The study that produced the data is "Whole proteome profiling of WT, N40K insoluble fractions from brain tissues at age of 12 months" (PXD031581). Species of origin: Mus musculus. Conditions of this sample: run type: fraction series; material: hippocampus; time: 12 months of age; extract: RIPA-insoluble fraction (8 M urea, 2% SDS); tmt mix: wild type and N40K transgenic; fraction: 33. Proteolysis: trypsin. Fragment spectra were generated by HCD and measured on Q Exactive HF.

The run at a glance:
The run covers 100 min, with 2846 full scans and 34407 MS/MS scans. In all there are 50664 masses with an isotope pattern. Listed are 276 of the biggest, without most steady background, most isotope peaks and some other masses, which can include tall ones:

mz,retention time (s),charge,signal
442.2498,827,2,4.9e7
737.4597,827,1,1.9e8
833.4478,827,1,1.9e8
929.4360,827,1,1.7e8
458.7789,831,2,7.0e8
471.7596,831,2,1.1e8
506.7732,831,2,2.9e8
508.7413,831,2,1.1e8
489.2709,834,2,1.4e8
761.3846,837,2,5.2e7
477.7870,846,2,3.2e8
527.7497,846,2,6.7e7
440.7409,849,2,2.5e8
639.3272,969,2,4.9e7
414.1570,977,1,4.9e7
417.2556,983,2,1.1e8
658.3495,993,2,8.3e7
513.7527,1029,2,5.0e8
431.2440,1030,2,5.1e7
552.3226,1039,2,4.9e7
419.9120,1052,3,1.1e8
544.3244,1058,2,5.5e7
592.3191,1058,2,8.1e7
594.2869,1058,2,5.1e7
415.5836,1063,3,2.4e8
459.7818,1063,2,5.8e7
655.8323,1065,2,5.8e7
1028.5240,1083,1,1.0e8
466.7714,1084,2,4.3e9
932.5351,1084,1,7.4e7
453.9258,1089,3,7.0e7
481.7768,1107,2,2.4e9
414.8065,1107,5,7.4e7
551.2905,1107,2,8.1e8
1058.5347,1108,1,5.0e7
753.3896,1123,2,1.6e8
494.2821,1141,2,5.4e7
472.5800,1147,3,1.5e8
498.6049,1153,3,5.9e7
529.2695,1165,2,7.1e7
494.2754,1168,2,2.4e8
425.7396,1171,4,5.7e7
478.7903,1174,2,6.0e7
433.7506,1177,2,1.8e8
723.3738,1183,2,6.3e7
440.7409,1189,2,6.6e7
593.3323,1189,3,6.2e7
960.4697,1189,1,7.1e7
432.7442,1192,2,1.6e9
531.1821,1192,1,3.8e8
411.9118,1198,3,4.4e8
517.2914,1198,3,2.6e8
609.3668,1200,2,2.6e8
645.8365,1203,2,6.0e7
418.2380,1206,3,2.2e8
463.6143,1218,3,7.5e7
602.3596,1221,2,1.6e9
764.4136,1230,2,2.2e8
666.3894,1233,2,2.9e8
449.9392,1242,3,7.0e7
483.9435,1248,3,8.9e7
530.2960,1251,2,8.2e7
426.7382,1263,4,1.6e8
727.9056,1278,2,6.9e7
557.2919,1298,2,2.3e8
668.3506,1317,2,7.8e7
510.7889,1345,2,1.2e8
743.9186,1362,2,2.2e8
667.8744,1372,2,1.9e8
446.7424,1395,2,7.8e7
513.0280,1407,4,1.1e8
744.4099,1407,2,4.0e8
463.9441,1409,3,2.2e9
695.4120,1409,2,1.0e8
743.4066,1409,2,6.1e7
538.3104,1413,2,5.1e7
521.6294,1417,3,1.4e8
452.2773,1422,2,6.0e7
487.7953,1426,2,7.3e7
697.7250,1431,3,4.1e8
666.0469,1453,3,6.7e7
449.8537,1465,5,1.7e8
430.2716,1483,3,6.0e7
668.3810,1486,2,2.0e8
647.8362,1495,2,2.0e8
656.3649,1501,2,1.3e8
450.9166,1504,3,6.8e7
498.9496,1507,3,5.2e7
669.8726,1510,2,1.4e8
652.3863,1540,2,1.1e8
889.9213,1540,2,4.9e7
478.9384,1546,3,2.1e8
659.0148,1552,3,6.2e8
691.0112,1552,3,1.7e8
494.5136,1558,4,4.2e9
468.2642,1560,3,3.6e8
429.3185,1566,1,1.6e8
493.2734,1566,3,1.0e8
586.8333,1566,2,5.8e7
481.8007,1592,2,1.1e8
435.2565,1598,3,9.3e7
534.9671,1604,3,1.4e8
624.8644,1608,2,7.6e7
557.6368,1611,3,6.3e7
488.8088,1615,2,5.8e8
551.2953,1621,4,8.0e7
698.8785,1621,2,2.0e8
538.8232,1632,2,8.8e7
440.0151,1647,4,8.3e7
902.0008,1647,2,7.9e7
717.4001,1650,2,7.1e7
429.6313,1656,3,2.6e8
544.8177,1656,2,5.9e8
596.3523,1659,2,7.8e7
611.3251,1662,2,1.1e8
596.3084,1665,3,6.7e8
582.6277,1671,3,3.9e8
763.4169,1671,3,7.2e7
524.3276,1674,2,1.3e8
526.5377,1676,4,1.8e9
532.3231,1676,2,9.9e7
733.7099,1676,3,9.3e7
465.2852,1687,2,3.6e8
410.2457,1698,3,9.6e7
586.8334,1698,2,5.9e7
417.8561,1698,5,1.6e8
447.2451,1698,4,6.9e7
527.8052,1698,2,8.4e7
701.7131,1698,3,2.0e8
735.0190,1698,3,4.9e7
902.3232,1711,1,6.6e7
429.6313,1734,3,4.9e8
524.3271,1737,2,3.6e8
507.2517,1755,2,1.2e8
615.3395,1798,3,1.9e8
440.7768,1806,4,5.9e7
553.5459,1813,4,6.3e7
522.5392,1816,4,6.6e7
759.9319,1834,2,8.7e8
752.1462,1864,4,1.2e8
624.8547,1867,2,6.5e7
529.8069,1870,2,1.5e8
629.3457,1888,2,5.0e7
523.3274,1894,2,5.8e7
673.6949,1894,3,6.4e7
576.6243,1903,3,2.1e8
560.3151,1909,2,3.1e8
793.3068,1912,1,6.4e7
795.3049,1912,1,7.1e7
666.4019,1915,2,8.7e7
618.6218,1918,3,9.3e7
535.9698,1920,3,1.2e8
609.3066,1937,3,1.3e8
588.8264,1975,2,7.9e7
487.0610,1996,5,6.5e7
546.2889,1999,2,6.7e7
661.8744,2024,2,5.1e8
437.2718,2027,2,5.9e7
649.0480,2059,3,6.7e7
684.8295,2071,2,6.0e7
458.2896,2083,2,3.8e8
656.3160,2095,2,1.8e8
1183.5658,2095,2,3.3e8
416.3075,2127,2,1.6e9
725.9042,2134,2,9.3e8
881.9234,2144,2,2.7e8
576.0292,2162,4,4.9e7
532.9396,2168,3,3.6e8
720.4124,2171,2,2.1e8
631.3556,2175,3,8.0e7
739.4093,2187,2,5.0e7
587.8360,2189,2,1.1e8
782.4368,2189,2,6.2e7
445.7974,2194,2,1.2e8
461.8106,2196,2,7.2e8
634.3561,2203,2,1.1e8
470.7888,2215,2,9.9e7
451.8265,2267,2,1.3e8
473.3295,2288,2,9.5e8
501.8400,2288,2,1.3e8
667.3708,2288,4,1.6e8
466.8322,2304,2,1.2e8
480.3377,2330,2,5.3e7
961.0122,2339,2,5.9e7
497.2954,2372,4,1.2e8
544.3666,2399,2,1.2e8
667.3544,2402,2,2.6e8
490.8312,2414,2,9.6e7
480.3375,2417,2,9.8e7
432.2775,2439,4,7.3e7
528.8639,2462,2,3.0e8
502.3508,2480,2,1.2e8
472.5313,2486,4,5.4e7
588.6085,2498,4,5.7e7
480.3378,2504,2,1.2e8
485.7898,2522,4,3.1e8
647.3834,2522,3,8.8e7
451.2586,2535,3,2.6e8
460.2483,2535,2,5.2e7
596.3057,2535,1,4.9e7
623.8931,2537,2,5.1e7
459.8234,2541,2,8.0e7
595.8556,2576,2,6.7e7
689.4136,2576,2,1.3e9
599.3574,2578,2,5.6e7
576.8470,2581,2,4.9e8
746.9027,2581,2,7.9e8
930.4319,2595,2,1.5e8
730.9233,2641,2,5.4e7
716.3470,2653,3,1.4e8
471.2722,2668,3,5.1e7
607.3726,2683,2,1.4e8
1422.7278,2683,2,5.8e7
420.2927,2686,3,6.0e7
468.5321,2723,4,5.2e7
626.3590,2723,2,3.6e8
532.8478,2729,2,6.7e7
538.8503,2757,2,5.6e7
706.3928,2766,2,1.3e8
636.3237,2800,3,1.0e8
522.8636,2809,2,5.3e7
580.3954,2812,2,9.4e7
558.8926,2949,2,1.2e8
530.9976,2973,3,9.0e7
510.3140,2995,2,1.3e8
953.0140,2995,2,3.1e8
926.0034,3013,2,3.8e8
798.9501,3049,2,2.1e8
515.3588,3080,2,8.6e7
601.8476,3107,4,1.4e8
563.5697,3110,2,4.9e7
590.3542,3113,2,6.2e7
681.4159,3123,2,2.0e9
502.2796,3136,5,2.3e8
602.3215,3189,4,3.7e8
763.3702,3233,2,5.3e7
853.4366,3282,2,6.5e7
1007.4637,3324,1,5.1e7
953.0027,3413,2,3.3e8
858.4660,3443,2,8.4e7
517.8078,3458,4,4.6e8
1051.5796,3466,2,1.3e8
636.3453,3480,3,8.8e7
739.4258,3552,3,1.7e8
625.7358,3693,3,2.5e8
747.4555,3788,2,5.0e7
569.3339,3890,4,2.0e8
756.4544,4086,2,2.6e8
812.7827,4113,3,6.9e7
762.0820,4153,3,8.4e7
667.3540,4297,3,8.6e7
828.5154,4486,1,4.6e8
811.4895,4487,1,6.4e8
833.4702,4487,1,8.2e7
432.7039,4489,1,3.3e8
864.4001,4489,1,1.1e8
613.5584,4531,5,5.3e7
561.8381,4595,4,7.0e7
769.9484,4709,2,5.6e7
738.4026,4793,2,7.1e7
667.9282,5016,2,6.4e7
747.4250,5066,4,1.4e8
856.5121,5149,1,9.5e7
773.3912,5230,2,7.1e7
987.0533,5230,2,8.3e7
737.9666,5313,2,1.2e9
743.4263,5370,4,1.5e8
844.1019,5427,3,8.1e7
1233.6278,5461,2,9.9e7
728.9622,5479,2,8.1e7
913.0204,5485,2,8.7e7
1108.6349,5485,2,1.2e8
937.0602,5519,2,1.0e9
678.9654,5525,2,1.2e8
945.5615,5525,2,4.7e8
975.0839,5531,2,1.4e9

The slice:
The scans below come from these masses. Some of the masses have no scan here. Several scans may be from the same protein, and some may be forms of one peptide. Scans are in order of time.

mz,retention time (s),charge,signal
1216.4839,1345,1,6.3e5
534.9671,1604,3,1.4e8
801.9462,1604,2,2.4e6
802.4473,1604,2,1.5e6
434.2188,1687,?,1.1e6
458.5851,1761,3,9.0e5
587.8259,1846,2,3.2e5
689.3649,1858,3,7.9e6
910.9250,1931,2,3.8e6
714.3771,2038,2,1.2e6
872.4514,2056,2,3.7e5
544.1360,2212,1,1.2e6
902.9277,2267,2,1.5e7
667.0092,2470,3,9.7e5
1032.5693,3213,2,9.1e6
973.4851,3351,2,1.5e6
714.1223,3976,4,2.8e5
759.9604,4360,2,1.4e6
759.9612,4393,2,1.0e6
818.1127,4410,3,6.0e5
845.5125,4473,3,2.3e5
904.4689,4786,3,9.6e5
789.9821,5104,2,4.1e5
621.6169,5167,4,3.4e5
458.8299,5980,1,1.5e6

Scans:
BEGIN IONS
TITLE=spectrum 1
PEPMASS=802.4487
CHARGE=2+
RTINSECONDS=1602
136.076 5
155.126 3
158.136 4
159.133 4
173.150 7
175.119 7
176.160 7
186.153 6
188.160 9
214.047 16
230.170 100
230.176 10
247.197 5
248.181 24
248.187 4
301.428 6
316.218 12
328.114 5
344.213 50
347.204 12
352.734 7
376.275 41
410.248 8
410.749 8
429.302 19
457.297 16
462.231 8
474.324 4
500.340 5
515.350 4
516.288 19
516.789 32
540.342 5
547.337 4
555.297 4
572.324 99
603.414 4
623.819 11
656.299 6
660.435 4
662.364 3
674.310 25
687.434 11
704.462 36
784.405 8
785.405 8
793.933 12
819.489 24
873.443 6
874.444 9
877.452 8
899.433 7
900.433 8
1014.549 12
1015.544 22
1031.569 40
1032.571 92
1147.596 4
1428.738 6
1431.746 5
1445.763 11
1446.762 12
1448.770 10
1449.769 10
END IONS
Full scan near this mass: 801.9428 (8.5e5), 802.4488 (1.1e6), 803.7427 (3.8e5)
Peak identities: 230.170 (cleaved tag); 316.218 (a1); 328.114 (int DPD); 344.213 (b1); 376.275 (y1); 410.248 (y5^2+); 410.749 (y5^2+ 13C); 429.302 (a2); 457.297 (b2); 515.350 (y2-NH3); 516.288 (y7^2+); 516.789 (y7^2+ 13C); 555.297 (b3-NH3); 572.324 (b3); 603.414 (y3); 656.299 (int PDDTAR); 687.434 (y4-NH3); 704.462 (y4); 784.405 (b5); 785.405 (b5 13C); 819.489 (y5); 899.433 (b6); 900.433 (b6 13C); 1014.549 (y7-NH3); 1015.544 (y7-NH3 13C); 1031.569 (y7); 1032.571 (y7 13C)
Peptide call: (+229.16)-NLDPDDTARK(+229.16) via the M+1 peak [99%]
Source protein: SH3 and multiple ankyrin repeat domains protein 2 (Shank2, Q80Z38)

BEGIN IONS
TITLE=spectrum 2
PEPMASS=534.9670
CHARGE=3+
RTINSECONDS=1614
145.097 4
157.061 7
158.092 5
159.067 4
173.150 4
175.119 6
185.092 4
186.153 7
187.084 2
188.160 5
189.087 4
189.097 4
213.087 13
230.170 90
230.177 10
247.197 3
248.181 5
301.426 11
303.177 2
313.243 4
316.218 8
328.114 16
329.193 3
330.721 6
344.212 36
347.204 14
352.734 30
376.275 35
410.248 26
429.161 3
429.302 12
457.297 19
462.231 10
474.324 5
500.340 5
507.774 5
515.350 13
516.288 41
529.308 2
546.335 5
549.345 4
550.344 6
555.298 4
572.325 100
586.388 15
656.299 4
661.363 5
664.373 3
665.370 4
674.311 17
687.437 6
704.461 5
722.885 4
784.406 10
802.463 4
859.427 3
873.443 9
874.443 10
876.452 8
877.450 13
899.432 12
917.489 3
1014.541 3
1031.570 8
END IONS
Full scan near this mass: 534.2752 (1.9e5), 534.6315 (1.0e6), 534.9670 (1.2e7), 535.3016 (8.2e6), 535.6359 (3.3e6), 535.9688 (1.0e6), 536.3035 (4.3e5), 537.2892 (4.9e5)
Peak identities: 185.092 (int DP-CO); 213.087 (int DP); 230.170 (cleaved tag); 316.218 (a1); 328.114 (int DPD); 329.193 (int TAR); 344.212 (b1); 352.734 (y4^2+); 376.275 (y1); 410.248 (y5^2+); 429.161 (int PDDT); 429.302 (a2); 457.297 (b2); 507.774 (y7-NH3^2+); 515.350 (y2-NH3); 516.288 (y7^2+); 555.298 (b3-NH3); 572.325 (b3); 586.388 (y3-NH3); 656.299 (int PDDTAR); 687.437 (y4-NH3); 704.461 (y4); 784.406 (b5); 802.463 (y5-NH3); 899.432 (b6); 917.489 (y6-NH3); 1014.541 (y7-NH3); 1031.570 (y7)
Peptide call: (+229.16)-NLDPDDTARK(+229.16) [99%]
Source protein: SH3 and multiple ankyrin repeat domains protein 2 (Shank2, Q80Z38)

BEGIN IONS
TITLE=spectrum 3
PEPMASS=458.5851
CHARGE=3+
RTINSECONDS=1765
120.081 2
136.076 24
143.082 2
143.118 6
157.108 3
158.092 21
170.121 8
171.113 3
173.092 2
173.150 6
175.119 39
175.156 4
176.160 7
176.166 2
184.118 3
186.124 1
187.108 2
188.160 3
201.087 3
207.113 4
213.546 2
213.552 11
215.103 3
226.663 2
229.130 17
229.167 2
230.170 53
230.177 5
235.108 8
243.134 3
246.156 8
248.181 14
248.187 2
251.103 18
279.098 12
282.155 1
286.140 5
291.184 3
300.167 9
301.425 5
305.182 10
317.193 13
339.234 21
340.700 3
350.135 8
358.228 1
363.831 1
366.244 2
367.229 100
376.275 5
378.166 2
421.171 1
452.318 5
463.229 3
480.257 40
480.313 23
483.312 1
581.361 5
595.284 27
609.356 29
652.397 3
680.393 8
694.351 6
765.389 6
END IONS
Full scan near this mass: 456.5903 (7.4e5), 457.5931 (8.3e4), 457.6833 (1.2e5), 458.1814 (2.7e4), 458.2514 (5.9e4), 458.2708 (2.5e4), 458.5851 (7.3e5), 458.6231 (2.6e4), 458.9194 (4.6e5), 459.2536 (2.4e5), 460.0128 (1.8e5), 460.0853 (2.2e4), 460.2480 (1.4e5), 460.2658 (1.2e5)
Peak identities: 136.076 (immonium Y); 143.082 (int AA); 143.118 (int AV-CO); 157.108 (y1-H2O); 158.092 (y1-NH3); 171.113 (int AV); 173.092 (int Q(+0.98)A-CO); 175.119 (y1); 184.118 (b1^2+); 187.108 (int VD-CO); 201.087 (int Q(+0.98)A); 207.113 (int YA-CO); 215.103 (int VD); 229.130 (y2-NH3); 230.170 (cleaved tag); 235.108 (int YA); 243.134 (int LQ(+0.98)); 246.156 (y2); 251.103 (int DY-CO); 279.098 (int DY); 286.140 (int AVD); 300.167 (y3-NH3); 305.182 (b3^2+); 317.193 (y3); 339.234 (a1); 340.700 (b4^2+); 350.135 (int DYA); 367.229 (b1); 378.166 (int VDY); 421.171 (int DYAA); 452.318 (a2); 463.229 (y4-NH3); 480.257 (y4); 480.313 (b2); 581.361 (a3); 595.284 (y5); 609.356 (b3); 652.397 (a4); 680.393 (b4); 694.351 (y6); 765.389 (y7)
Peptide call: (+229.16)-HLQ(+0.98)AVDYAAR [99%]
Source protein: Synaptic vesicle glycoprotein 2A (Sv2a, Q9JIS5)

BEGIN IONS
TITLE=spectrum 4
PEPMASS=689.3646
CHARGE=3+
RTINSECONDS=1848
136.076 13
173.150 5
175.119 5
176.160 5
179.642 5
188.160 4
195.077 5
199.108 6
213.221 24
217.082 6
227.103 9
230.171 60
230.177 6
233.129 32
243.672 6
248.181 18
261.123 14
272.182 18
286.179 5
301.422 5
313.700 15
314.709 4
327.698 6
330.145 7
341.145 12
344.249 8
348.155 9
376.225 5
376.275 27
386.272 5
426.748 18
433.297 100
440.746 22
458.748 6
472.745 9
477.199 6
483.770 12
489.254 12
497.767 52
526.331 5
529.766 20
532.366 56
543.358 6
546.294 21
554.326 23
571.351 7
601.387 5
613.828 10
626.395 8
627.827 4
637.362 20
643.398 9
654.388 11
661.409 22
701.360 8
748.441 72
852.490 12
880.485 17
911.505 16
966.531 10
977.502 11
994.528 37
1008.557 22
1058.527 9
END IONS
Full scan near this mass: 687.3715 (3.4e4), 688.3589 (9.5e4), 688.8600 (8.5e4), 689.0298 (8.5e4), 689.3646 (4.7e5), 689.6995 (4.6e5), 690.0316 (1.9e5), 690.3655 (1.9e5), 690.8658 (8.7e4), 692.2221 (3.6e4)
Peak identities: 136.076 (immonium Y); 199.108 (int PE-CO); 217.082 (int SE); 227.103 (int PE); 230.171 (cleaved tag); 233.129 (int PY-CO); 261.123 (int PY); 286.179 (b3^2+); 330.145 (int PYS-H2O); 341.145 (int PEN); 348.155 (int PYS); 376.275 (y1); 386.272 (b1); 433.297 (y2); 472.745 (b6^2+); 477.199 (int PYSE); 529.766 (b7^2+); 532.366 (y3); 543.358 (a3); 554.326 (b3-NH3); 571.351 (b3); 643.398 (y4-H2O); 654.388 (b4-CH4SO); 661.409 (y4); 701.360 (b4-NH3); 748.441 (y5); 880.485 (b6-CH4SO); 911.505 (y6); 994.528 (b7-CH4SO); 1008.557 (y7); 1058.527 (b7)
Peptide call: (+229.16)-RGQM(+15.99)PENPYSEVGK(+229.16) [99%]
Source protein: SH3 and multiple ankyrin repeat domains protein 2 (Shank2, Q80Z38)

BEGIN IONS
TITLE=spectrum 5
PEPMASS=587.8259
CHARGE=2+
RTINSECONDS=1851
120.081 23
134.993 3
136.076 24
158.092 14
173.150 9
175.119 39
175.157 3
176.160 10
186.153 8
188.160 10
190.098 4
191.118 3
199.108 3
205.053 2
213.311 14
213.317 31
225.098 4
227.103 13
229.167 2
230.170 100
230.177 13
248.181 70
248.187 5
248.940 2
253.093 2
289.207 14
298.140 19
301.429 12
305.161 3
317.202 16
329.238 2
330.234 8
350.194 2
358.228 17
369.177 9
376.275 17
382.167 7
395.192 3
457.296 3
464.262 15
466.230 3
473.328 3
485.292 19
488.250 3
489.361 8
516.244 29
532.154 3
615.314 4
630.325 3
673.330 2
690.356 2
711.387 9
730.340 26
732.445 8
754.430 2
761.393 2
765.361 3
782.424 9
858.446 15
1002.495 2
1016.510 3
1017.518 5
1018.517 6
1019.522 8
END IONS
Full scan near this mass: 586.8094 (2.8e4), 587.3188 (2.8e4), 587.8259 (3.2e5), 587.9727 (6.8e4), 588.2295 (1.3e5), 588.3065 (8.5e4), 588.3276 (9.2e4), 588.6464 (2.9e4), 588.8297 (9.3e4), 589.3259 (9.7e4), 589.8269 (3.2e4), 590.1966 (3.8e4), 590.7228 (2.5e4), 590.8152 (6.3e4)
Peak identities: 120.081 (immonium F); 158.092 (y1-NH3); 175.119 (y1); 230.170 (cleaved tag); 289.207 (a1); 298.140 (int APQ(+0.98)); 305.161 (y2-NH3); 317.202 (b1); 369.177 (int APQ(+0.98)A); 395.192 (int PAPQ(+0.98)); 457.296 (a3); 464.262 (y4); 466.230 (int PAPQ(+0.98)A); 485.292 (b3); 516.244 (int PQ(+0.98)AAF); 673.330 (y6-NH3); 690.356 (y6); 711.387 (b5); 754.430 (a6); 761.393 (y7); 782.424 (b6); 858.446 (y8)
Peptide call: (+229.16)-SPAPQ(+0.98)AAFR [98%]
Source protein: SH3 and multiple ankyrin repeat domains protein 2 (Shank2, Q80Z38)

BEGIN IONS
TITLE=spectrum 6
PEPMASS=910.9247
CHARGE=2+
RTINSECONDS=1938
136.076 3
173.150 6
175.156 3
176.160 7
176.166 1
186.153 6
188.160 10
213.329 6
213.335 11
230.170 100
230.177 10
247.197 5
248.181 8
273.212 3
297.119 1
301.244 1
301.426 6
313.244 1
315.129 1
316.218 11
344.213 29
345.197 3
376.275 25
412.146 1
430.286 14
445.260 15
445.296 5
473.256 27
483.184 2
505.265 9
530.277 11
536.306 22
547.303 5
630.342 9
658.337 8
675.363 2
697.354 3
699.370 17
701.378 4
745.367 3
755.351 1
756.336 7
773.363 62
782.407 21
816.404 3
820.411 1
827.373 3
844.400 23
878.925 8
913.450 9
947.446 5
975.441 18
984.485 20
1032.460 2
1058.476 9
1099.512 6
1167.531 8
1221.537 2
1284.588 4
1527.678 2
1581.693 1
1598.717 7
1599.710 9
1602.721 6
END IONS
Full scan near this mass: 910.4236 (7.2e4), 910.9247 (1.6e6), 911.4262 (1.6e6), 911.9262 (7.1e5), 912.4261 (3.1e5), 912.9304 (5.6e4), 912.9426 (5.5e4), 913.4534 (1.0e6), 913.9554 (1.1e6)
Peak identities: 136.076 (immonium Y); 230.170 (cleaved tag); 297.119 (int EGQ-H2O); 315.129 (int EGQ); 316.218 (a1); 344.213 (b1); 376.275 (y1); 445.260 (a2); 473.256 (b2); 530.277 (b3); 536.306 (y2); 630.342 (a4); 658.337 (b4); 699.370 (y3); 745.367 (a5); 755.351 (b5-H2O); 756.336 (b5-NH3); 773.363 (b5); 782.407 (y4-CH4SO); 816.404 (a6); 827.373 (b6-NH3); 844.400 (b6); 878.925 (precursor-CH4SO^2+); 913.450 (y5-CH4SO); 947.446 (a7); 975.441 (b7); 984.485 (y6-CH4SO); 1058.476 (b8-CH4SO); 1099.512 (y7-CH4SO); 1221.537 (b9-CH4SO); 1284.588 (y9-CH4SO)
Peptide call: (+229.16)-NEGQDAMM(+15.99)YC(+57.02)K(+229.16) [95%]
Source protein: Neuroplastin (Nptn, P97300)

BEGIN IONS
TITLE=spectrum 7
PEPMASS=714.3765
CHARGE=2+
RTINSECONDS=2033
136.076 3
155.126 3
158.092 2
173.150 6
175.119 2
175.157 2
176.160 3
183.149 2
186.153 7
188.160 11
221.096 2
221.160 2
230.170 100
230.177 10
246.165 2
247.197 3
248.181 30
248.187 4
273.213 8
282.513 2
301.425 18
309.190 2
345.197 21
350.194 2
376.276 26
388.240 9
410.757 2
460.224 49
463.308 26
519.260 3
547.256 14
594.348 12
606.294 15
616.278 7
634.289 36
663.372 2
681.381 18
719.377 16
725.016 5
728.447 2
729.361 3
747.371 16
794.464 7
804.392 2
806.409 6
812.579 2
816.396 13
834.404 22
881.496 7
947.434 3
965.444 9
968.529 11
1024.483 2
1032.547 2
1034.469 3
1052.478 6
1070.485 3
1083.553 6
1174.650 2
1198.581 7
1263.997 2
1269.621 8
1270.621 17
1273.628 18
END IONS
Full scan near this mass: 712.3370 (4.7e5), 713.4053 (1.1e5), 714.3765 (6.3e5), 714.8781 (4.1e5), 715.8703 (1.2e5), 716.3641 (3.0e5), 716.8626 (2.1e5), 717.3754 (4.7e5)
Peak identities: 230.170 (cleaved tag); 345.197 (b1); 376.276 (y1); 460.224 (b2); 463.308 (y2); 519.260 (a3); 547.256 (b3); 594.348 (y3); 606.294 (a4); 616.278 (b4-H2O); 634.289 (b4); 663.372 (y4-H2O); 681.381 (y4); 719.377 (a5); 729.361 (b5-H2O); 747.371 (b5); 794.464 (y5); 806.409 (a6); 816.396 (b6-H2O); 834.404 (b6); 881.496 (y6); 947.434 (b7-H2O); 965.444 (b7); 968.529 (y7); 1024.483 (a8); 1034.469 (b8-H2O); 1052.478 (b8); 1083.553 (y8)
Peptide call: (+229.16)-DDSSLSMSK(+229.16) [99%]
Source protein: Oxysterol-binding protein-related protein 8 (Osbpl8, B9EJ86)

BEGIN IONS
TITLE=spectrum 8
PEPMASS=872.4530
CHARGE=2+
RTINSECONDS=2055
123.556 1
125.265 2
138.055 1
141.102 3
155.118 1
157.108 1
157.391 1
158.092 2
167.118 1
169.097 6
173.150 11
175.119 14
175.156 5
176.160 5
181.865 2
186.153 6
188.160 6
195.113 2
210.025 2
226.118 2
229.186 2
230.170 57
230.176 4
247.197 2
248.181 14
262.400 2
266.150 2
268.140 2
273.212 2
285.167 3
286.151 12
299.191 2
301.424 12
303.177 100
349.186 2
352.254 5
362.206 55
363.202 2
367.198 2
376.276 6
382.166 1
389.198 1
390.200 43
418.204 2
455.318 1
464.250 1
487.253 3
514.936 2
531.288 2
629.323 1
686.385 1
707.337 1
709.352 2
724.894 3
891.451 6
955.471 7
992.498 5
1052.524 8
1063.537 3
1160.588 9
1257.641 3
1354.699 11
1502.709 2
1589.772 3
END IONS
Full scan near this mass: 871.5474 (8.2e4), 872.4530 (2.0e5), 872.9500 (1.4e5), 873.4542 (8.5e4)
Peak identities: 141.102 (int PA-CO); 157.108 (y1-H2O); 158.092 (y1-NH3); 167.118 (int PP-CO); 169.097 (int PA); 175.119 (y1); 195.113 (int PP); 230.170 (cleaved tag); 266.150 (int PPA); 285.167 (y2-H2O); 286.151 (y2-NH3); 303.177 (y2); 362.206 (a1); 363.202 (int PPPA); 367.198 (int PPAT); 390.200 (b1); 418.204 (y3); 464.250 (int PPPAT); 487.253 (b2); 531.288 (y4); 629.323 (y12^2+); 891.451 (y8); 992.498 (y9); 1063.537 (y10); 1160.588 (y11); 1257.641 (y12); 1354.699 (y13)
Peptide call: (+229.16)-C(+57.02)PPPATSSSVLDQR [99%]
Source protein: Inactive tyrosine-protein kinase PRAG1 (Prag1, Q571I4)

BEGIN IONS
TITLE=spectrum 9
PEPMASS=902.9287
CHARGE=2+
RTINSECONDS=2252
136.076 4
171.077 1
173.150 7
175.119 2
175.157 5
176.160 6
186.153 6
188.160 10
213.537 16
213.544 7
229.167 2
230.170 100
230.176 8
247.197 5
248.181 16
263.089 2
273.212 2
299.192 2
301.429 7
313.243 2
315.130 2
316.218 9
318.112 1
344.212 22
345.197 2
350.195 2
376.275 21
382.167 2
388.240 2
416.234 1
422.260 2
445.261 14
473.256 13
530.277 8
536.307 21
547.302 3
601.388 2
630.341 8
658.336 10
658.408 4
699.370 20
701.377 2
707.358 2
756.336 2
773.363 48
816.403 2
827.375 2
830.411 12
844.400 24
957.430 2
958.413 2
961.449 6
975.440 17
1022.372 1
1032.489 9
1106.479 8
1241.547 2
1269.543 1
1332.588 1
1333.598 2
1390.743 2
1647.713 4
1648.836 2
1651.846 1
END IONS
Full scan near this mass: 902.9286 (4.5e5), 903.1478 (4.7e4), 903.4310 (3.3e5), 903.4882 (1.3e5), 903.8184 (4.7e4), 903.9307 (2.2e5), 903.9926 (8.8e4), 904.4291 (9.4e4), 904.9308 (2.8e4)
Relative to scan 6, the neutral mass is about 15.99 Da lighter. Recurring here: scan 6's b3, b4, b5, b6, b7, y1, y2 and y3.
Peak identities: 136.076 (immonium Y); 230.170 (cleaved tag); 263.089 (int MM); 315.130 (int EGQ); 316.218 (a1); 318.112 (int DAM); 344.212 (b1); 376.275 (y1); 445.261 (a2); 473.256 (b2); 530.277 (b3); 536.307 (y2); 630.341 (a4); 658.336 (b4); 699.370 (y3); 756.336 (b5-NH3); 773.363 (b5); 816.403 (a6); 827.375 (b6-NH3); 830.411 (y4); 844.400 (b6); 957.430 (b7-H2O); 958.413 (b7-NH3); 961.449 (y5); 975.440 (b7); 1032.489 (y6); 1106.479 (b8); 1241.547 (a9); 1269.543 (b9); 1332.588 (y9); 1333.598 (y9 13C)
Peptide call: (+229.16)-NEGQDAMMYC(+57.02)K(+229.16) [99%]
Source protein: Neuroplastin (Nptn, P97300)

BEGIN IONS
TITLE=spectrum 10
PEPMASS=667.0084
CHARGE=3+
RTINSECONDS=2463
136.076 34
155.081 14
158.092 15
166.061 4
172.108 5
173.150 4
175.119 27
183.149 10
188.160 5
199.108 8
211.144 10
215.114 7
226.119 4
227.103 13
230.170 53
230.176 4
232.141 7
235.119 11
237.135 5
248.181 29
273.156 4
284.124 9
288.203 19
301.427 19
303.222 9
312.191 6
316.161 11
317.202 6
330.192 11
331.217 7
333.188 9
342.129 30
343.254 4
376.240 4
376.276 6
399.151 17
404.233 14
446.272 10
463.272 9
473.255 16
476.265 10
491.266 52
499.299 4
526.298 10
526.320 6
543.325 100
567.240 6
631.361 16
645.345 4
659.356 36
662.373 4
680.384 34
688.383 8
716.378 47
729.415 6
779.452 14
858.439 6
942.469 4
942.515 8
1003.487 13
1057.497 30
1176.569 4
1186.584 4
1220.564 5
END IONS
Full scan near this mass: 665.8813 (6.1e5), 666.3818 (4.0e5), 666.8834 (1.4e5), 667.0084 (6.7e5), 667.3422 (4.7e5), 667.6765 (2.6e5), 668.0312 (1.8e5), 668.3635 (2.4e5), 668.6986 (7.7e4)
Peak identities: 136.076 (immonium Y); 155.081 (int GP); 158.092 (y1-NH3); 175.119 (y1); 183.149 (int PL-CO); 199.108 (int PE-CO); 211.144 (int PL); 215.114 (y2-NH3); 226.119 (int PAG); 227.103 (int PE); 230.170 (cleaved tag); 232.141 (y2); 235.119 (int HP); 237.135 (int VH); 284.124 (int GPE); 312.191 (int PLT); 316.161 (y3-NH3); 317.202 (b1); 333.188 (y3); 342.129 (int PEN(+0.98)); 376.240 (a2); 399.151 (int GPEN(+0.98)); 404.233 (b2); 446.272 (y4); 463.272 (a3); 473.255 (b3-H2O); 491.266 (b3); 526.298 (y5-NH3); 543.325 (y5); 567.240 (int PAGPEN(+0.98)); 631.361 (a5); 659.356 (b5); 662.373 (y6-H2O); 680.384 (y6); 688.383 (a6); 716.378 (b6); 779.452 (y7); 942.469 (b8); 942.515 (y8); 1057.497 (b9); 1186.584 (y10); 1220.564 (b10)
Peptide call: (+229.16)-SSSPAGPEN(+0.98)YVHPLTGR [99%]
Source protein: SH3 and multiple ankyrin repeat domains protein 2 (Shank2, Q80Z38)

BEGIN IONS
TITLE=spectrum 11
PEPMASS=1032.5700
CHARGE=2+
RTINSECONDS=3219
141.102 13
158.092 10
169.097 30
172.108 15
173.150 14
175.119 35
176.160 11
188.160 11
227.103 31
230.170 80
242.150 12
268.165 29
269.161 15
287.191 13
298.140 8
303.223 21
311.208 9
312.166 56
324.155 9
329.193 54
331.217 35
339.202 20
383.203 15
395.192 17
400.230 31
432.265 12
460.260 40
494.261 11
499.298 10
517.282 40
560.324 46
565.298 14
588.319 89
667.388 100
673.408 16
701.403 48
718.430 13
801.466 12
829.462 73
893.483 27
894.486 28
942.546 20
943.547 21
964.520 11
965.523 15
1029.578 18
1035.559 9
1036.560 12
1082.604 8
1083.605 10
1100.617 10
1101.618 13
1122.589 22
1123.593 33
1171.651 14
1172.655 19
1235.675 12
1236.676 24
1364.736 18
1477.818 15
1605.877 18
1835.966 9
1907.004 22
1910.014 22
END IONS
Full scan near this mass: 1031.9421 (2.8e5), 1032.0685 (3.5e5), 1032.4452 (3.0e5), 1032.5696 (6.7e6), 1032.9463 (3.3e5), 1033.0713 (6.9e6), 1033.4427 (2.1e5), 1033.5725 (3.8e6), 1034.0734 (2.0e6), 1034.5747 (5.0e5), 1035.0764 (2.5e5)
Peak identities: 141.102 (int AP-CO); 158.092 (y1-NH3); 169.097 (int AP); 175.119 (y1); 227.103 (int PE); 230.170 (cleaved tag); 242.150 (int LQ); 268.165 (int PAV); 298.140 (int APE); 303.223 (a1); 312.166 (y3-NH3); 324.155 (int PEP); 329.193 (y3); 331.217 (b1); 339.202 (int PAVA); 383.203 (y4-NH3); 395.192 (int APEP); 400.230 (y4); 432.265 (a2); 460.260 (b2); 494.261 (int PEPAV); 499.298 (y5); 517.282 (b3); 560.324 (a4); 565.298 (int PEPAVA); 588.319 (b4); 667.388 (y7); 673.408 (a5); 701.403 (b5); 801.466 (a6); 829.462 (b6); 893.483 (y9); 894.486 (y9 13C); 942.546 (b7); 943.547 (b7 13C); 964.520 (y10); 1029.578 (b8); 1035.559 (y11); 1036.560 (y11 13C); 1082.604 (b9-H2O); 1083.605 (b9-H2O 13C); 1100.617 (b9); 1101.618 (b9 13C); 1122.589 (y12); 1171.651 (b10); 1172.655 (b10 13C); 1235.675 (y13)
Peptide call: (+229.16)-TEGALQISAAPEPAVAPGR [99%]
Source protein: SH3 and multiple ankyrin repeat domains protein 2 (Shank2, Q80Z38)

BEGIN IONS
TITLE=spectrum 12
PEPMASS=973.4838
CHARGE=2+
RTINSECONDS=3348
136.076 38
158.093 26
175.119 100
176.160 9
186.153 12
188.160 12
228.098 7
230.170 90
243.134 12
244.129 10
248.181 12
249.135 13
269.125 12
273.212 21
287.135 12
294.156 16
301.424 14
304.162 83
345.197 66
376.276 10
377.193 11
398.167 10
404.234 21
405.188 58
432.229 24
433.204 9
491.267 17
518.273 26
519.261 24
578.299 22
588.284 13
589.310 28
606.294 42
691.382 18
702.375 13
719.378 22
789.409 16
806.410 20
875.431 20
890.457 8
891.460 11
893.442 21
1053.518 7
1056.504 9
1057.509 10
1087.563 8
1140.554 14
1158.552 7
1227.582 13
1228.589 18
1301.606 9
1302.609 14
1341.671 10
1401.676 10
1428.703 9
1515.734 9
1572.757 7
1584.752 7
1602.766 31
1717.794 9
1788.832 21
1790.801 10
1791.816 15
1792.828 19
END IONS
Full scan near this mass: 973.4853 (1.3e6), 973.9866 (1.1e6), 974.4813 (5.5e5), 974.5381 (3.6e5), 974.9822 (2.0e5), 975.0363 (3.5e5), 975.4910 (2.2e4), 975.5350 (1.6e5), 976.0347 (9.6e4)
Peak identities: 136.076 (immonium Y); 158.093 (y1-NH3); 175.119 (y1); 230.170 (cleaved tag); 243.134 (int LE); 244.129 (int SGV); 287.135 (y2-NH3); 304.162 (y2); 345.197 (b1); 404.234 (a2); 432.229 (b2); 433.204 (y3); 491.267 (a3); 519.261 (b3); 578.299 (a4); 588.284 (b4-H2O); 606.294 (b4); 691.382 (a5); 702.375 (y6); 719.378 (b5); 789.409 (y7); 806.410 (b6); 875.431 (b7-H2O); 890.457 (y8); 893.442 (b7); 1053.518 (y9); 1056.504 (b8); 1057.509 (b8 13C); 1140.554 (y10); 1227.582 (y11); 1228.589 (y11 13C); 1301.606 (b11); 1584.752 (y15-NH3)
Peptide call: (+229.16)-DSSSLSSYTSGVLEER [99%]
Source protein: Cdc42 effector protein 4 (Cdc42ep4, Q9JM96)

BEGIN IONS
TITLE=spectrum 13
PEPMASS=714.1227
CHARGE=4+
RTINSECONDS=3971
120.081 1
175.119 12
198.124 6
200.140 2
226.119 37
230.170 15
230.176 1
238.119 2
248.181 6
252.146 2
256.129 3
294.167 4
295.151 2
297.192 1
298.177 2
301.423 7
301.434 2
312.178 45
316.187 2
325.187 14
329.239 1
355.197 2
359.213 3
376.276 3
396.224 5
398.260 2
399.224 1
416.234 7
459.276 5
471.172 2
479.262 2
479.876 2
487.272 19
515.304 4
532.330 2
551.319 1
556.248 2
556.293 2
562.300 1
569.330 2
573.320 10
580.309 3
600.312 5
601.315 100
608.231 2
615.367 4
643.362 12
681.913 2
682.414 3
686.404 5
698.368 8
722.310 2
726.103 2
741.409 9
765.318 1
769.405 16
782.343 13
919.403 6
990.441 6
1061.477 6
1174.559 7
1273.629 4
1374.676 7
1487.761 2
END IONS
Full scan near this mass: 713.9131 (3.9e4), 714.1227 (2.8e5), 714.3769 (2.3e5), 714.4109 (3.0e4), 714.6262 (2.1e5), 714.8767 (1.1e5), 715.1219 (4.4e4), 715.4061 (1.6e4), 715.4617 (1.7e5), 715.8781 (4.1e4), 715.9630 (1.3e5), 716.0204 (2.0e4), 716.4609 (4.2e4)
Peak identities: 175.119 (y1); 198.124 (int PQ-CO); 226.119 (int PQ); 230.170 (cleaved tag); 294.167 (y2-H2O); 295.151 (y2-NH3); 298.177 (int TTI-H2O); 312.178 (y2); 316.187 (int TTI); 325.187 (int PQV); 359.213 (b1); 396.224 (int APQV); 416.234 (b2); 459.276 (a3); 471.172 (int PEED); 487.272 (b3); 556.248 (y4); 573.320 (a4); 601.315 (b4); 608.231 (int PEEDH); 698.368 (b5); 741.409 (a6); 765.318 (y6-NH3); 769.405 (b6); 782.343 (y6); 919.403 (y7); 990.441 (y8); 1061.477 (y9); 1174.559 (y10); 1273.629 (y11); 1374.676 (y12); 1487.761 (y13)
Peptide call: (+229.16)-EGANPAPQVATTITVIAAHPEEDHR [99%]
Source protein: Inactive tyrosine-protein kinase PRAG1 (Prag1, Q571I4)

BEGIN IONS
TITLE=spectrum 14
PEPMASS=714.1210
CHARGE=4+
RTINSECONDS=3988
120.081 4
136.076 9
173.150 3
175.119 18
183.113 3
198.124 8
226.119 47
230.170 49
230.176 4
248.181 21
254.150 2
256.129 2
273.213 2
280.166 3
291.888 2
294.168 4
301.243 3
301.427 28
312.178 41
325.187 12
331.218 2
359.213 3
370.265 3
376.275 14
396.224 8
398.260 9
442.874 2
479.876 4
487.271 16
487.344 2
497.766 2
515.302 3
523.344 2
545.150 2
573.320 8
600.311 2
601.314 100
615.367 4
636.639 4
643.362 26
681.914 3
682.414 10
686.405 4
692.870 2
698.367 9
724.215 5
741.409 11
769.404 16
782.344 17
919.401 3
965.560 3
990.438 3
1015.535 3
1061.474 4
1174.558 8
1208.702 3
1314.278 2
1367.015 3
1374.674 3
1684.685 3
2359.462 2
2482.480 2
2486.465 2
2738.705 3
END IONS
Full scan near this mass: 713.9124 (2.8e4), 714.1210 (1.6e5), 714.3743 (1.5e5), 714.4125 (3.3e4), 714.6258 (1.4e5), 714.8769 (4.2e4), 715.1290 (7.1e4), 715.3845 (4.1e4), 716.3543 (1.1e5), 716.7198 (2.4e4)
The same precursor as scan 13 and at about the same time. Shared peaks include scan 13's y1, y2, y6, y7, y8, y9, y10 and y12.
Peak identities: 175.119 (y1); 198.124 (int PQ-CO); 226.119 (int PQ); 230.170 (cleaved tag); 294.168 (y2-H2O); 312.178 (y2); 325.187 (int PQV); 331.218 (a1); 359.213 (b1); 396.224 (int APQV); 487.271 (b3); 573.320 (a4); 601.314 (b4); 698.367 (b5); 741.409 (a6); 769.404 (b6); 782.344 (y6); 919.401 (y7); 990.438 (y8); 1061.474 (y9); 1174.558 (y10); 1374.674 (y12)
Peptide call: (+229.16)-EGANPAPQVATTITVIAAHPEEDHR [99%]
Source protein: Inactive tyrosine-protein kinase PRAG1 (Prag1, Q571I4)

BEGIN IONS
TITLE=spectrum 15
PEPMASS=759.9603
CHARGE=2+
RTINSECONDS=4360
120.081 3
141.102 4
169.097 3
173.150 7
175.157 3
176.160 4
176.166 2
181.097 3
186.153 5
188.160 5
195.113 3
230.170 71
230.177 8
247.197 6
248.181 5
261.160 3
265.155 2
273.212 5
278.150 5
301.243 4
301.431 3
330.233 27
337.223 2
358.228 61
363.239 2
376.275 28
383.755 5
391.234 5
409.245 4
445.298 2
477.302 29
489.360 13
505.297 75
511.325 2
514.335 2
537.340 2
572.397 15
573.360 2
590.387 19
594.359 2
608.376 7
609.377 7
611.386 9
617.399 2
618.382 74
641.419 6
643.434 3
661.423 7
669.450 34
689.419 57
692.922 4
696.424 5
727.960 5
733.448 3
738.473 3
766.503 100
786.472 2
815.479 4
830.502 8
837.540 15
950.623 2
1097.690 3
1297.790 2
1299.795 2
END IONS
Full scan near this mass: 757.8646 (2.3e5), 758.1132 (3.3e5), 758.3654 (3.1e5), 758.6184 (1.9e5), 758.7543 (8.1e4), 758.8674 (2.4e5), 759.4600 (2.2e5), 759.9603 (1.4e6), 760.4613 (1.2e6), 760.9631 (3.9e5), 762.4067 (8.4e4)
Peak identities: 120.081 (immonium F); 141.102 (int AP-CO); 169.097 (int AP); 195.113 (int PP); 230.170 (cleaved tag); 261.160 (int FL); 330.233 (a1); 358.228 (b1); 376.275 (y1); 477.302 (a2); 489.360 (y2); 505.297 (b2); 572.397 (y3-CH4SO); 590.387 (a3); 618.382 (b3); 661.423 (a4); 669.450 (y4-CH4SO); 689.419 (b4); 727.960 (precursor-CH4SO^2+); 733.448 (y4); 766.503 (y5-CH4SO); 786.472 (b5); 830.502 (y5); 837.540 (y6-CH4SO); 950.623 (y7-CH4SO); 1097.690 (y8-CH4SO)
Peptide call: (+229.16)-QFLAPPM(+15.99)LK(+229.16) [99%]
Source protein: SH3 and multiple ankyrin repeat domains protein 2 (Shank2, Q80Z38)

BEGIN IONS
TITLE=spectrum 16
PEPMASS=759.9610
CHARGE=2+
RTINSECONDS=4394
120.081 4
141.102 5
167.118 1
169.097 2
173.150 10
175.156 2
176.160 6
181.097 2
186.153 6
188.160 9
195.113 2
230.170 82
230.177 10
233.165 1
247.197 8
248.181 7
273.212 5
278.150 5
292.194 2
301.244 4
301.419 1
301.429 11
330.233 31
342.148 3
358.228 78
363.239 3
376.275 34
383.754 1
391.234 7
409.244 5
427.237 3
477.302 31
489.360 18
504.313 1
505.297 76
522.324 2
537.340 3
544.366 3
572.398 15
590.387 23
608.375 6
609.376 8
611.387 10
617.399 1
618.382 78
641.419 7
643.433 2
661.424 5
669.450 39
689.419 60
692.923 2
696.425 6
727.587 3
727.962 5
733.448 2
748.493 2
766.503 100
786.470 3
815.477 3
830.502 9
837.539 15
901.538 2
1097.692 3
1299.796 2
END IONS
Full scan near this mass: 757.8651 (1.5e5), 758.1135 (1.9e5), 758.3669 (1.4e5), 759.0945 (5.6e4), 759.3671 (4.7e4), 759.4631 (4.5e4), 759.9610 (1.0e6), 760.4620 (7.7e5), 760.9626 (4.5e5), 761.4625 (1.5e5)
The same precursor as scan 15. The peaks in common include that scan's b2, b3, b4, b5, y1, y2, y4 and y5.
Peak identities: 120.081 (immonium F); 141.102 (int AP-CO); 167.118 (int PP-CO); 169.097 (int AP); 195.113 (int PP); 230.170 (cleaved tag); 330.233 (a1); 342.148 (int PPM(+15.99)); 358.228 (b1); 376.275 (y1); 477.302 (a2); 489.360 (y2); 505.297 (b2); 572.398 (y3-CH4SO); 590.387 (a3); 618.382 (b3); 661.424 (a4); 669.450 (y4-CH4SO); 689.419 (b4); 727.962 (precursor-CH4SO^2+); 733.448 (y4); 766.503 (y5-CH4SO); 786.470 (b5); 830.502 (y5); 837.539 (y6-CH4SO); 901.538 (y6); 1097.692 (y8-CH4SO)
Peptide call: (+229.16)-QFLAPPM(+15.99)LK(+229.16) [99%]
Source protein: SH3 and multiple ankyrin repeat domains protein 2 (Shank2, Q80Z38)

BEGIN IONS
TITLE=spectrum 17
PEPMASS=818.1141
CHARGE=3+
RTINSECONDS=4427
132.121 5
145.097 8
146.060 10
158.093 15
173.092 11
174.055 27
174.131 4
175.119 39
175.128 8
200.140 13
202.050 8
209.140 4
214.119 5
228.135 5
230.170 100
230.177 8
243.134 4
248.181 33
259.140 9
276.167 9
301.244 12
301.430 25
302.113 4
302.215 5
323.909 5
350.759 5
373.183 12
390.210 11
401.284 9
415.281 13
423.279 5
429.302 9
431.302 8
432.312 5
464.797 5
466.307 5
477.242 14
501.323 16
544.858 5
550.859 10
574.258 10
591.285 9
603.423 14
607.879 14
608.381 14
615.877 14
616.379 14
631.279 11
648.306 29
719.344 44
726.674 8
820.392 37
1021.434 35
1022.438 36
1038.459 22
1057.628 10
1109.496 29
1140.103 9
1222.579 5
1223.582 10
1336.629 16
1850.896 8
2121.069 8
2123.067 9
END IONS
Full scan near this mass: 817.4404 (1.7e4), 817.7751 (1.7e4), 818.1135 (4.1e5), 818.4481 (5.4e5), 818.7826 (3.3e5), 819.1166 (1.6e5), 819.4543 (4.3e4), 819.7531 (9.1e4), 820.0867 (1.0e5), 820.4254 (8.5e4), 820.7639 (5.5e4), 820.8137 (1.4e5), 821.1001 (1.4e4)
Peak identities: nothing assigned
Peptide call: not identified

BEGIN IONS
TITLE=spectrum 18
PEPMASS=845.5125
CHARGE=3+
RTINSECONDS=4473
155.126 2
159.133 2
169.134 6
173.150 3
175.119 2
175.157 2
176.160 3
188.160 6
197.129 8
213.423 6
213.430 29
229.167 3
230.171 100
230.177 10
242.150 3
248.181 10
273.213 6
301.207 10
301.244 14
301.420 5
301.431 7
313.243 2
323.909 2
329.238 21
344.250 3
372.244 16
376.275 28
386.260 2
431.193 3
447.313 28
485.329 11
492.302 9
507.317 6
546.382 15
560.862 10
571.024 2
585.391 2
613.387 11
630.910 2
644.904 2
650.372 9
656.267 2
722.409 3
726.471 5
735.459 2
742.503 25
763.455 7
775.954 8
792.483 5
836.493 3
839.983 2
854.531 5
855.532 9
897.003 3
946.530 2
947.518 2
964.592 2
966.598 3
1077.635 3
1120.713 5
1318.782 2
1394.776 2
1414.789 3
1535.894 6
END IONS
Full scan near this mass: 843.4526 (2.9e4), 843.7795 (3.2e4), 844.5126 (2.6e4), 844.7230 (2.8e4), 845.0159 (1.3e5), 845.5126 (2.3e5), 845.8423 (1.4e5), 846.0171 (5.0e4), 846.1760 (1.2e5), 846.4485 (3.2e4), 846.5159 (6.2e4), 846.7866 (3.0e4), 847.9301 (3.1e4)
Peak identities: 230.171 (cleaved tag); 301.244 (a1); 329.238 (b1); 376.275 (y1); 431.193 (int PAFN(+0.98)); 447.313 (y2); 492.302 (b2); 546.382 (y3); 560.862 (b6^2+); 644.904 (b8^2+); 650.372 (b4); 735.459 (a5); 742.503 (y5); 763.455 (b5); 775.954 (b10^2+); 839.983 (b11^2+); 897.003 (b12^2+); 1120.713 (b6); 1414.789 (y11)
Peptide call: (+229.16)-VYGTIK(+229.16)PAFN(+0.98)QNPVVAK(+229.16) [90%]
Source protein: SH3 and multiple ankyrin repeat domains protein 2 (Shank2, Q80Z38)

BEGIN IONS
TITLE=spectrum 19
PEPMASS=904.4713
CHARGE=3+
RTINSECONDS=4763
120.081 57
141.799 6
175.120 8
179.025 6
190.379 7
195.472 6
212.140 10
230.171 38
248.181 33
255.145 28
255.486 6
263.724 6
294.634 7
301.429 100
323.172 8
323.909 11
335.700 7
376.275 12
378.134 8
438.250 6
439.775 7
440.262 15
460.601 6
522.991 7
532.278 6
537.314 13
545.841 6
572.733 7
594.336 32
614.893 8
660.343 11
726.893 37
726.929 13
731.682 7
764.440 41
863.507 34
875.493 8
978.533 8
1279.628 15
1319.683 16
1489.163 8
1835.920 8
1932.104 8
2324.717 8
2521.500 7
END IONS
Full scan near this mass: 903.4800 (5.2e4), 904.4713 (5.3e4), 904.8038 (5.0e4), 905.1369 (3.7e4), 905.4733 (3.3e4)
Peak identities: 120.081 (immonium F); 175.120 (y1); 230.171 (cleaved tag); 255.145 (y2-NH3); 323.172 (int GPPA); 440.262 (y4); 537.314 (y5); 594.336 (y6); 660.343 (b10^2+); 764.440 (y8); 863.507 (y9); 978.533 (y10); 1279.628 (y13); 1319.683 (b10)
Peptide call: (+229.16)-RN(+0.98)SPAFLSTDLGDEDVGLGPPAPR [90%]
Source protein: SH3 and multiple ankyrin repeat domains protein 2 (Shank2, Q80Z38)

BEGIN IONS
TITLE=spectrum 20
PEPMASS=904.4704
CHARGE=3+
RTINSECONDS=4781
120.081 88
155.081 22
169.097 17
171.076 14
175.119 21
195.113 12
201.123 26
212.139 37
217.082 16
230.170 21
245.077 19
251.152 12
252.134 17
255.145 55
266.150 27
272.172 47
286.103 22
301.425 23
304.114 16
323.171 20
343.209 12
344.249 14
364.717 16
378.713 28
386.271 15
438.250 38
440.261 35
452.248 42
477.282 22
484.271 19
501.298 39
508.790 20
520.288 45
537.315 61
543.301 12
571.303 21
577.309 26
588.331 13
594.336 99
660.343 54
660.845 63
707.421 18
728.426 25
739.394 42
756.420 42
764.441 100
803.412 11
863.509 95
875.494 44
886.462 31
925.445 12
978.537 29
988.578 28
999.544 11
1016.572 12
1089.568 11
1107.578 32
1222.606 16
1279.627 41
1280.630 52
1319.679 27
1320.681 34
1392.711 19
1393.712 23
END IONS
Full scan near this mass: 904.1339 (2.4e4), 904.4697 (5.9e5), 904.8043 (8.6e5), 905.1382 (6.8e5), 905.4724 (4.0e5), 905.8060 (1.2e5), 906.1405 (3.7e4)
Same precursor as scan 19 and at about the same time. The peaks in common include scan 19's y1, y4, y5, y6, y8, y9, y10 and y13.
Peak identities: 120.081 (immonium F); 155.081 (int GP); 169.097 (int PA); 175.119 (y1); 195.113 (int PP); 201.123 (int LS); 217.082 (int TD); 230.170 (cleaved tag); 245.077 (int DE); 251.152 (b2^2+); 252.134 (int GPP); 255.145 (y2-NH3); 266.150 (int PPA); 272.172 (y2); 286.103 (int STD-H2O); 304.114 (int STD); 323.171 (int GPPA); 343.209 (y3); 378.713 (b5^2+); 386.271 (b1); 440.261 (y4); 452.248 (b6^2+); 484.271 (b2-NH3); 501.298 (b2); 508.790 (b7^2+); 520.288 (y5-NH3); 537.315 (y5); 543.301 (b8-H2O^2+); 571.303 (b3-NH3); 577.309 (y6-NH3); 588.331 (b3); 594.336 (y6); 660.343 (b10^2+); 660.845 (b10^2+ 13C); 707.421 (y7); 728.426 (a5); 739.394 (b5-NH3); 756.420 (b5); 764.441 (y8); 863.509 (y9); 886.462 (b6-NH3); 978.537 (y10); 988.578 (a7); 999.544 (b7-NH3); 1016.572 (b7); 1089.568 (y11-H2O); 1107.578 (y11); 1222.606 (y12); 1279.627 (y13); 1280.630 (y13 13C); 1319.679 (b10); 1320.681 (b10 13C); 1392.711 (y14); 1393.712 (y14 13C)
Peptide call: (+229.16)-RN(+0.98)SPAFLSTDLGDEDVGLGPPAPR [95%]
Source protein: SH3 and multiple ankyrin repeat domains protein 2 (Shank2, Q80Z38)

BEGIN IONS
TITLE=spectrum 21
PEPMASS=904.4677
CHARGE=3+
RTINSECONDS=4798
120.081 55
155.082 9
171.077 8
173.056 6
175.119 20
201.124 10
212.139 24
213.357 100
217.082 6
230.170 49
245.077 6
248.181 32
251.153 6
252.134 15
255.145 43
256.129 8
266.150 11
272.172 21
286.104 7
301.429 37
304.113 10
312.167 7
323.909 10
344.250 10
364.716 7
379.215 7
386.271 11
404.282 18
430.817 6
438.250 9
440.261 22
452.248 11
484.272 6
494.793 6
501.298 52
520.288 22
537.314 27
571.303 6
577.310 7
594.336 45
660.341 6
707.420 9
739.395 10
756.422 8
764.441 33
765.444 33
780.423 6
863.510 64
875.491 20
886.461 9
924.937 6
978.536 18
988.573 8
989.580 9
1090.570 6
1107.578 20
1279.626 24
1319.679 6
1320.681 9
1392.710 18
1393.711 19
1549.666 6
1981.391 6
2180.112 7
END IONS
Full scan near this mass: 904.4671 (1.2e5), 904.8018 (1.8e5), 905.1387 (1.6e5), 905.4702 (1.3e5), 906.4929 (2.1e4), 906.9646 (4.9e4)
The same precursor as scan 20 and at about the same time. Shared peaks include scan 20's y6, y7, y8, y9, y10, y11, y13 and y14.
Peak identities: 120.081 (immonium F); 155.082 (int GP); 173.056 (int GD); 175.119 (y1); 201.124 (int LS); 217.082 (int TD); 230.170 (cleaved tag); 245.077 (int DE); 251.153 (b2^2+); 252.134 (int GPP); 255.145 (y2-NH3); 256.129 (int SPA); 266.150 (int PPA); 272.172 (y2); 286.104 (int STD-H2O); 304.113 (int STD); 386.271 (b1); 440.261 (y4); 452.248 (b6^2+); 484.272 (b2-NH3); 501.298 (b2); 520.288 (y5-NH3); 537.314 (y5); 571.303 (b3-NH3); 577.310 (y6-NH3); 594.336 (y6); 660.341 (b10^2+); 707.420 (y7); 739.395 (b5-NH3); 756.422 (b5); 764.441 (y8); 863.510 (y9); 886.461 (b6-NH3); 924.937 (b15^2+); 978.536 (y10); 1107.578 (y11); 1279.626 (y13); 1319.679 (b10); 1320.681 (b10 13C); 1392.710 (y14); 1393.711 (y14 13C)
Peptide call: (+229.16)-RN(+0.98)SPAFLSTDLGDEDVGLGPPAPR [98%]
Source protein: SH3 and multiple ankyrin repeat domains protein 2 (Shank2, Q80Z38)

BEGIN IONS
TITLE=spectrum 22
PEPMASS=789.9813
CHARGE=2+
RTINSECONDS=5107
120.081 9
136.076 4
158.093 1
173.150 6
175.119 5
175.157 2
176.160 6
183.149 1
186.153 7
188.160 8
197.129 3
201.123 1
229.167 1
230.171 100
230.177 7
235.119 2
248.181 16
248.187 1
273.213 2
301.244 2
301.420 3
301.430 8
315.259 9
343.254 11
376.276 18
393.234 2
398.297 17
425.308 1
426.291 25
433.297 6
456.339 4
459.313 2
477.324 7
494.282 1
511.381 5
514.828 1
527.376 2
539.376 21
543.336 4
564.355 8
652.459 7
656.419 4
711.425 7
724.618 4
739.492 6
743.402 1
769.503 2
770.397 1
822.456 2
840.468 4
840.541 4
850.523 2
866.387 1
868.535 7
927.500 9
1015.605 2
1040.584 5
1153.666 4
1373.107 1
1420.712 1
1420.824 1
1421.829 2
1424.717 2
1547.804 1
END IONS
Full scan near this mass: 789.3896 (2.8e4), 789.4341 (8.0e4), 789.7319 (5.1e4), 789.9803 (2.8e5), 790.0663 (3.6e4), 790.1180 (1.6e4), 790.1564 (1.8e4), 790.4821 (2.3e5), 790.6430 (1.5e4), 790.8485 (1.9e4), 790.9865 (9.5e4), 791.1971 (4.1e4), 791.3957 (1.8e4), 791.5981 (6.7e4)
Peak identities: 120.081 (immonium F); 230.171 (cleaved tag); 376.276 (y1); 398.297 (a2); 426.291 (b2); 459.313 (y2-H2O); 477.324 (y2); 511.381 (a3); 539.376 (b3); 564.355 (y3); 652.459 (b4); 711.425 (y4); 739.492 (b5); 822.456 (y5-H2O); 840.468 (y5); 840.541 (a6); 850.523 (b6-H2O); 868.535 (b6); 927.500 (y6); 1015.605 (b7); 1040.584 (y7); 1153.666 (y8)
Peptide call: (+229.16)-PVLLSEFSTK(+229.16) [99%]
Source protein: Protein phosphatase 1 regulatory inhibitor subunit 16B (Ppp1r16b, Q8VHQ3)

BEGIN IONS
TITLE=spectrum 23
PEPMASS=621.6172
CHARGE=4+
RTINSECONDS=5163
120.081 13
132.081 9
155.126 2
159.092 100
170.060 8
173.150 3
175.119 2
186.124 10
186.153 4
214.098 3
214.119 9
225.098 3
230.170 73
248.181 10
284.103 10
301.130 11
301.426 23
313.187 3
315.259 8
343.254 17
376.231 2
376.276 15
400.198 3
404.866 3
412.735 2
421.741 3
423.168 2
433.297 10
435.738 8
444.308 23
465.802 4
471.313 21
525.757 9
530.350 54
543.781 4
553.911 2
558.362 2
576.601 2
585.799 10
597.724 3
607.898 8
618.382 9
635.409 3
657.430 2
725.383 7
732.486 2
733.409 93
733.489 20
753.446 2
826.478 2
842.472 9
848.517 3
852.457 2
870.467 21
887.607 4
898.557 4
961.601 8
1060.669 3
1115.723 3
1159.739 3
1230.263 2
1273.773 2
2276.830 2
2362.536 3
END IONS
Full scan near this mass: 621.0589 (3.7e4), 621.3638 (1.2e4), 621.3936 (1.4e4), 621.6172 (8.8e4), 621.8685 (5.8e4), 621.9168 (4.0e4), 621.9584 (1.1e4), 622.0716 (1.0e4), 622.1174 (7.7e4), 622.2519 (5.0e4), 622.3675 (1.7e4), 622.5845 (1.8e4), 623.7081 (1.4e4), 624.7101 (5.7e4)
Peak identities: 120.081 (immonium F); 159.092 (immonium W); 186.124 (int NV-CO); 214.119 (int NV); 230.170 (cleaved tag); 301.130 (int WN); 313.187 (int NVV); 315.259 (a1); 343.254 (b1); 376.276 (y1); 400.198 (int WNV); 433.297 (y2); 435.738 (b5^2+); 444.308 (y4^2+); 471.313 (b2); 530.350 (y3); 558.362 (y6^2+); 585.799 (b7^2+); 607.898 (y7^2+); 618.382 (b3); 657.430 (y8^2+); 733.409 (b4); 842.472 (a5); 852.457 (b5-H2O); 870.467 (b5); 887.607 (y4); 1115.723 (y6)
Peptide call: (+229.16)-LQFDHWNVVLDK(+229.16)PGK(+229.16) [99%]
Source protein: Olfactory marker protein (Omp, Q64288)

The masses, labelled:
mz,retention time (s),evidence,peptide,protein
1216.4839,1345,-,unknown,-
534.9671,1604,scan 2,(+229.16)-NLDPDDTARK(+229.16),Shank2
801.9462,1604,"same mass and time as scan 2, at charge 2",(+229.16)-NLDPDDTARK(+229.16),Shank2
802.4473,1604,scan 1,(+229.16)-NLDPDDTARK(+229.16) via the M+1 peak,Shank2
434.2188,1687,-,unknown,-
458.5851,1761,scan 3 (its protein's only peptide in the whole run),(+229.16)-HLQ(+0.98)AVDYAAR,Sv2a (rests on one peptide)
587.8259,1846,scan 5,(+229.16)-SPAPQ(+0.98)AAFR,Shank2
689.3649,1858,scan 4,(+229.16)-RGQM(+15.99)PENPYSEVGK(+229.16),Shank2
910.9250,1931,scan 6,(+229.16)-NEGQDAMM(+15.99)YC(+57.02)K(+229.16),Nptn
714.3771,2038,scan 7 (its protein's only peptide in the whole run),(+229.16)-DDSSLSMSK(+229.16),Osbpl8 (rests on one peptide)
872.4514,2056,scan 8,(+229.16)-C(+57.02)PPPATSSSVLDQR,Prag1
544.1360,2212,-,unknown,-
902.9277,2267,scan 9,(+229.16)-NEGQDAMMYC(+57.02)K(+229.16),Nptn
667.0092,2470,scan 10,(+229.16)-SSSPAGPEN(+0.98)YVHPLTGR,Shank2
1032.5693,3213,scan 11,(+229.16)-TEGALQISAAPEPAVAPGR,Shank2
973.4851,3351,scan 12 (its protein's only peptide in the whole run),(+229.16)-DSSSLSSYTSGVLEER,Cdc42ep4 (rests on one peptide)
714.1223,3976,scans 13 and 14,(+229.16)-EGANPAPQVATTITVIAAHPEEDHR,Prag1
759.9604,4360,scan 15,(+229.16)-QFLAPPM(+15.99)LK(+229.16),Shank2
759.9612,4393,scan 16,(+229.16)-QFLAPPM(+15.99)LK(+229.16),Shank2
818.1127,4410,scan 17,unknown,-
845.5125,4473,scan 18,(+229.16)-VYGTIK(+229.16)PAFN(+0.98)QNPVVAK(+229.16),Shank2
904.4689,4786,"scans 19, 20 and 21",(+229.16)-RN(+0.98)SPAFLSTDLGDEDVGLGPPAPR,Shank2
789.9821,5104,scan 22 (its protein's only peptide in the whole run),(+229.16)-PVLLSEFSTK(+229.16),Ppp1r16b (rests on one peptide)
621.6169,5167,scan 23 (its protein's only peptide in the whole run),(+229.16)-LQFDHWNVVLDK(+229.16)PGK(+229.16),Omp (rests on one peptide)
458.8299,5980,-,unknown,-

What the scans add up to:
- Scans 1, 2, 4, 5, 10, 11, 15, 16, 18, 19, 20 and 21: 8 peptides of SH3 and multiple ankyrin repeat domains protein 2 (Shank2, Q80Z38). These scans cover residues 343-352, 490-498, 541-557, 596-604, 607-620, 722-745, 817-833 and 980-998 of its 1476 residues.
- Scans 8, 13 and 14: 2 peptides of Inactive tyrosine-protein kinase PRAG1 (Prag1, Q571I4). These scans cover residues 442-466 and 587-600 of its 1373 residues.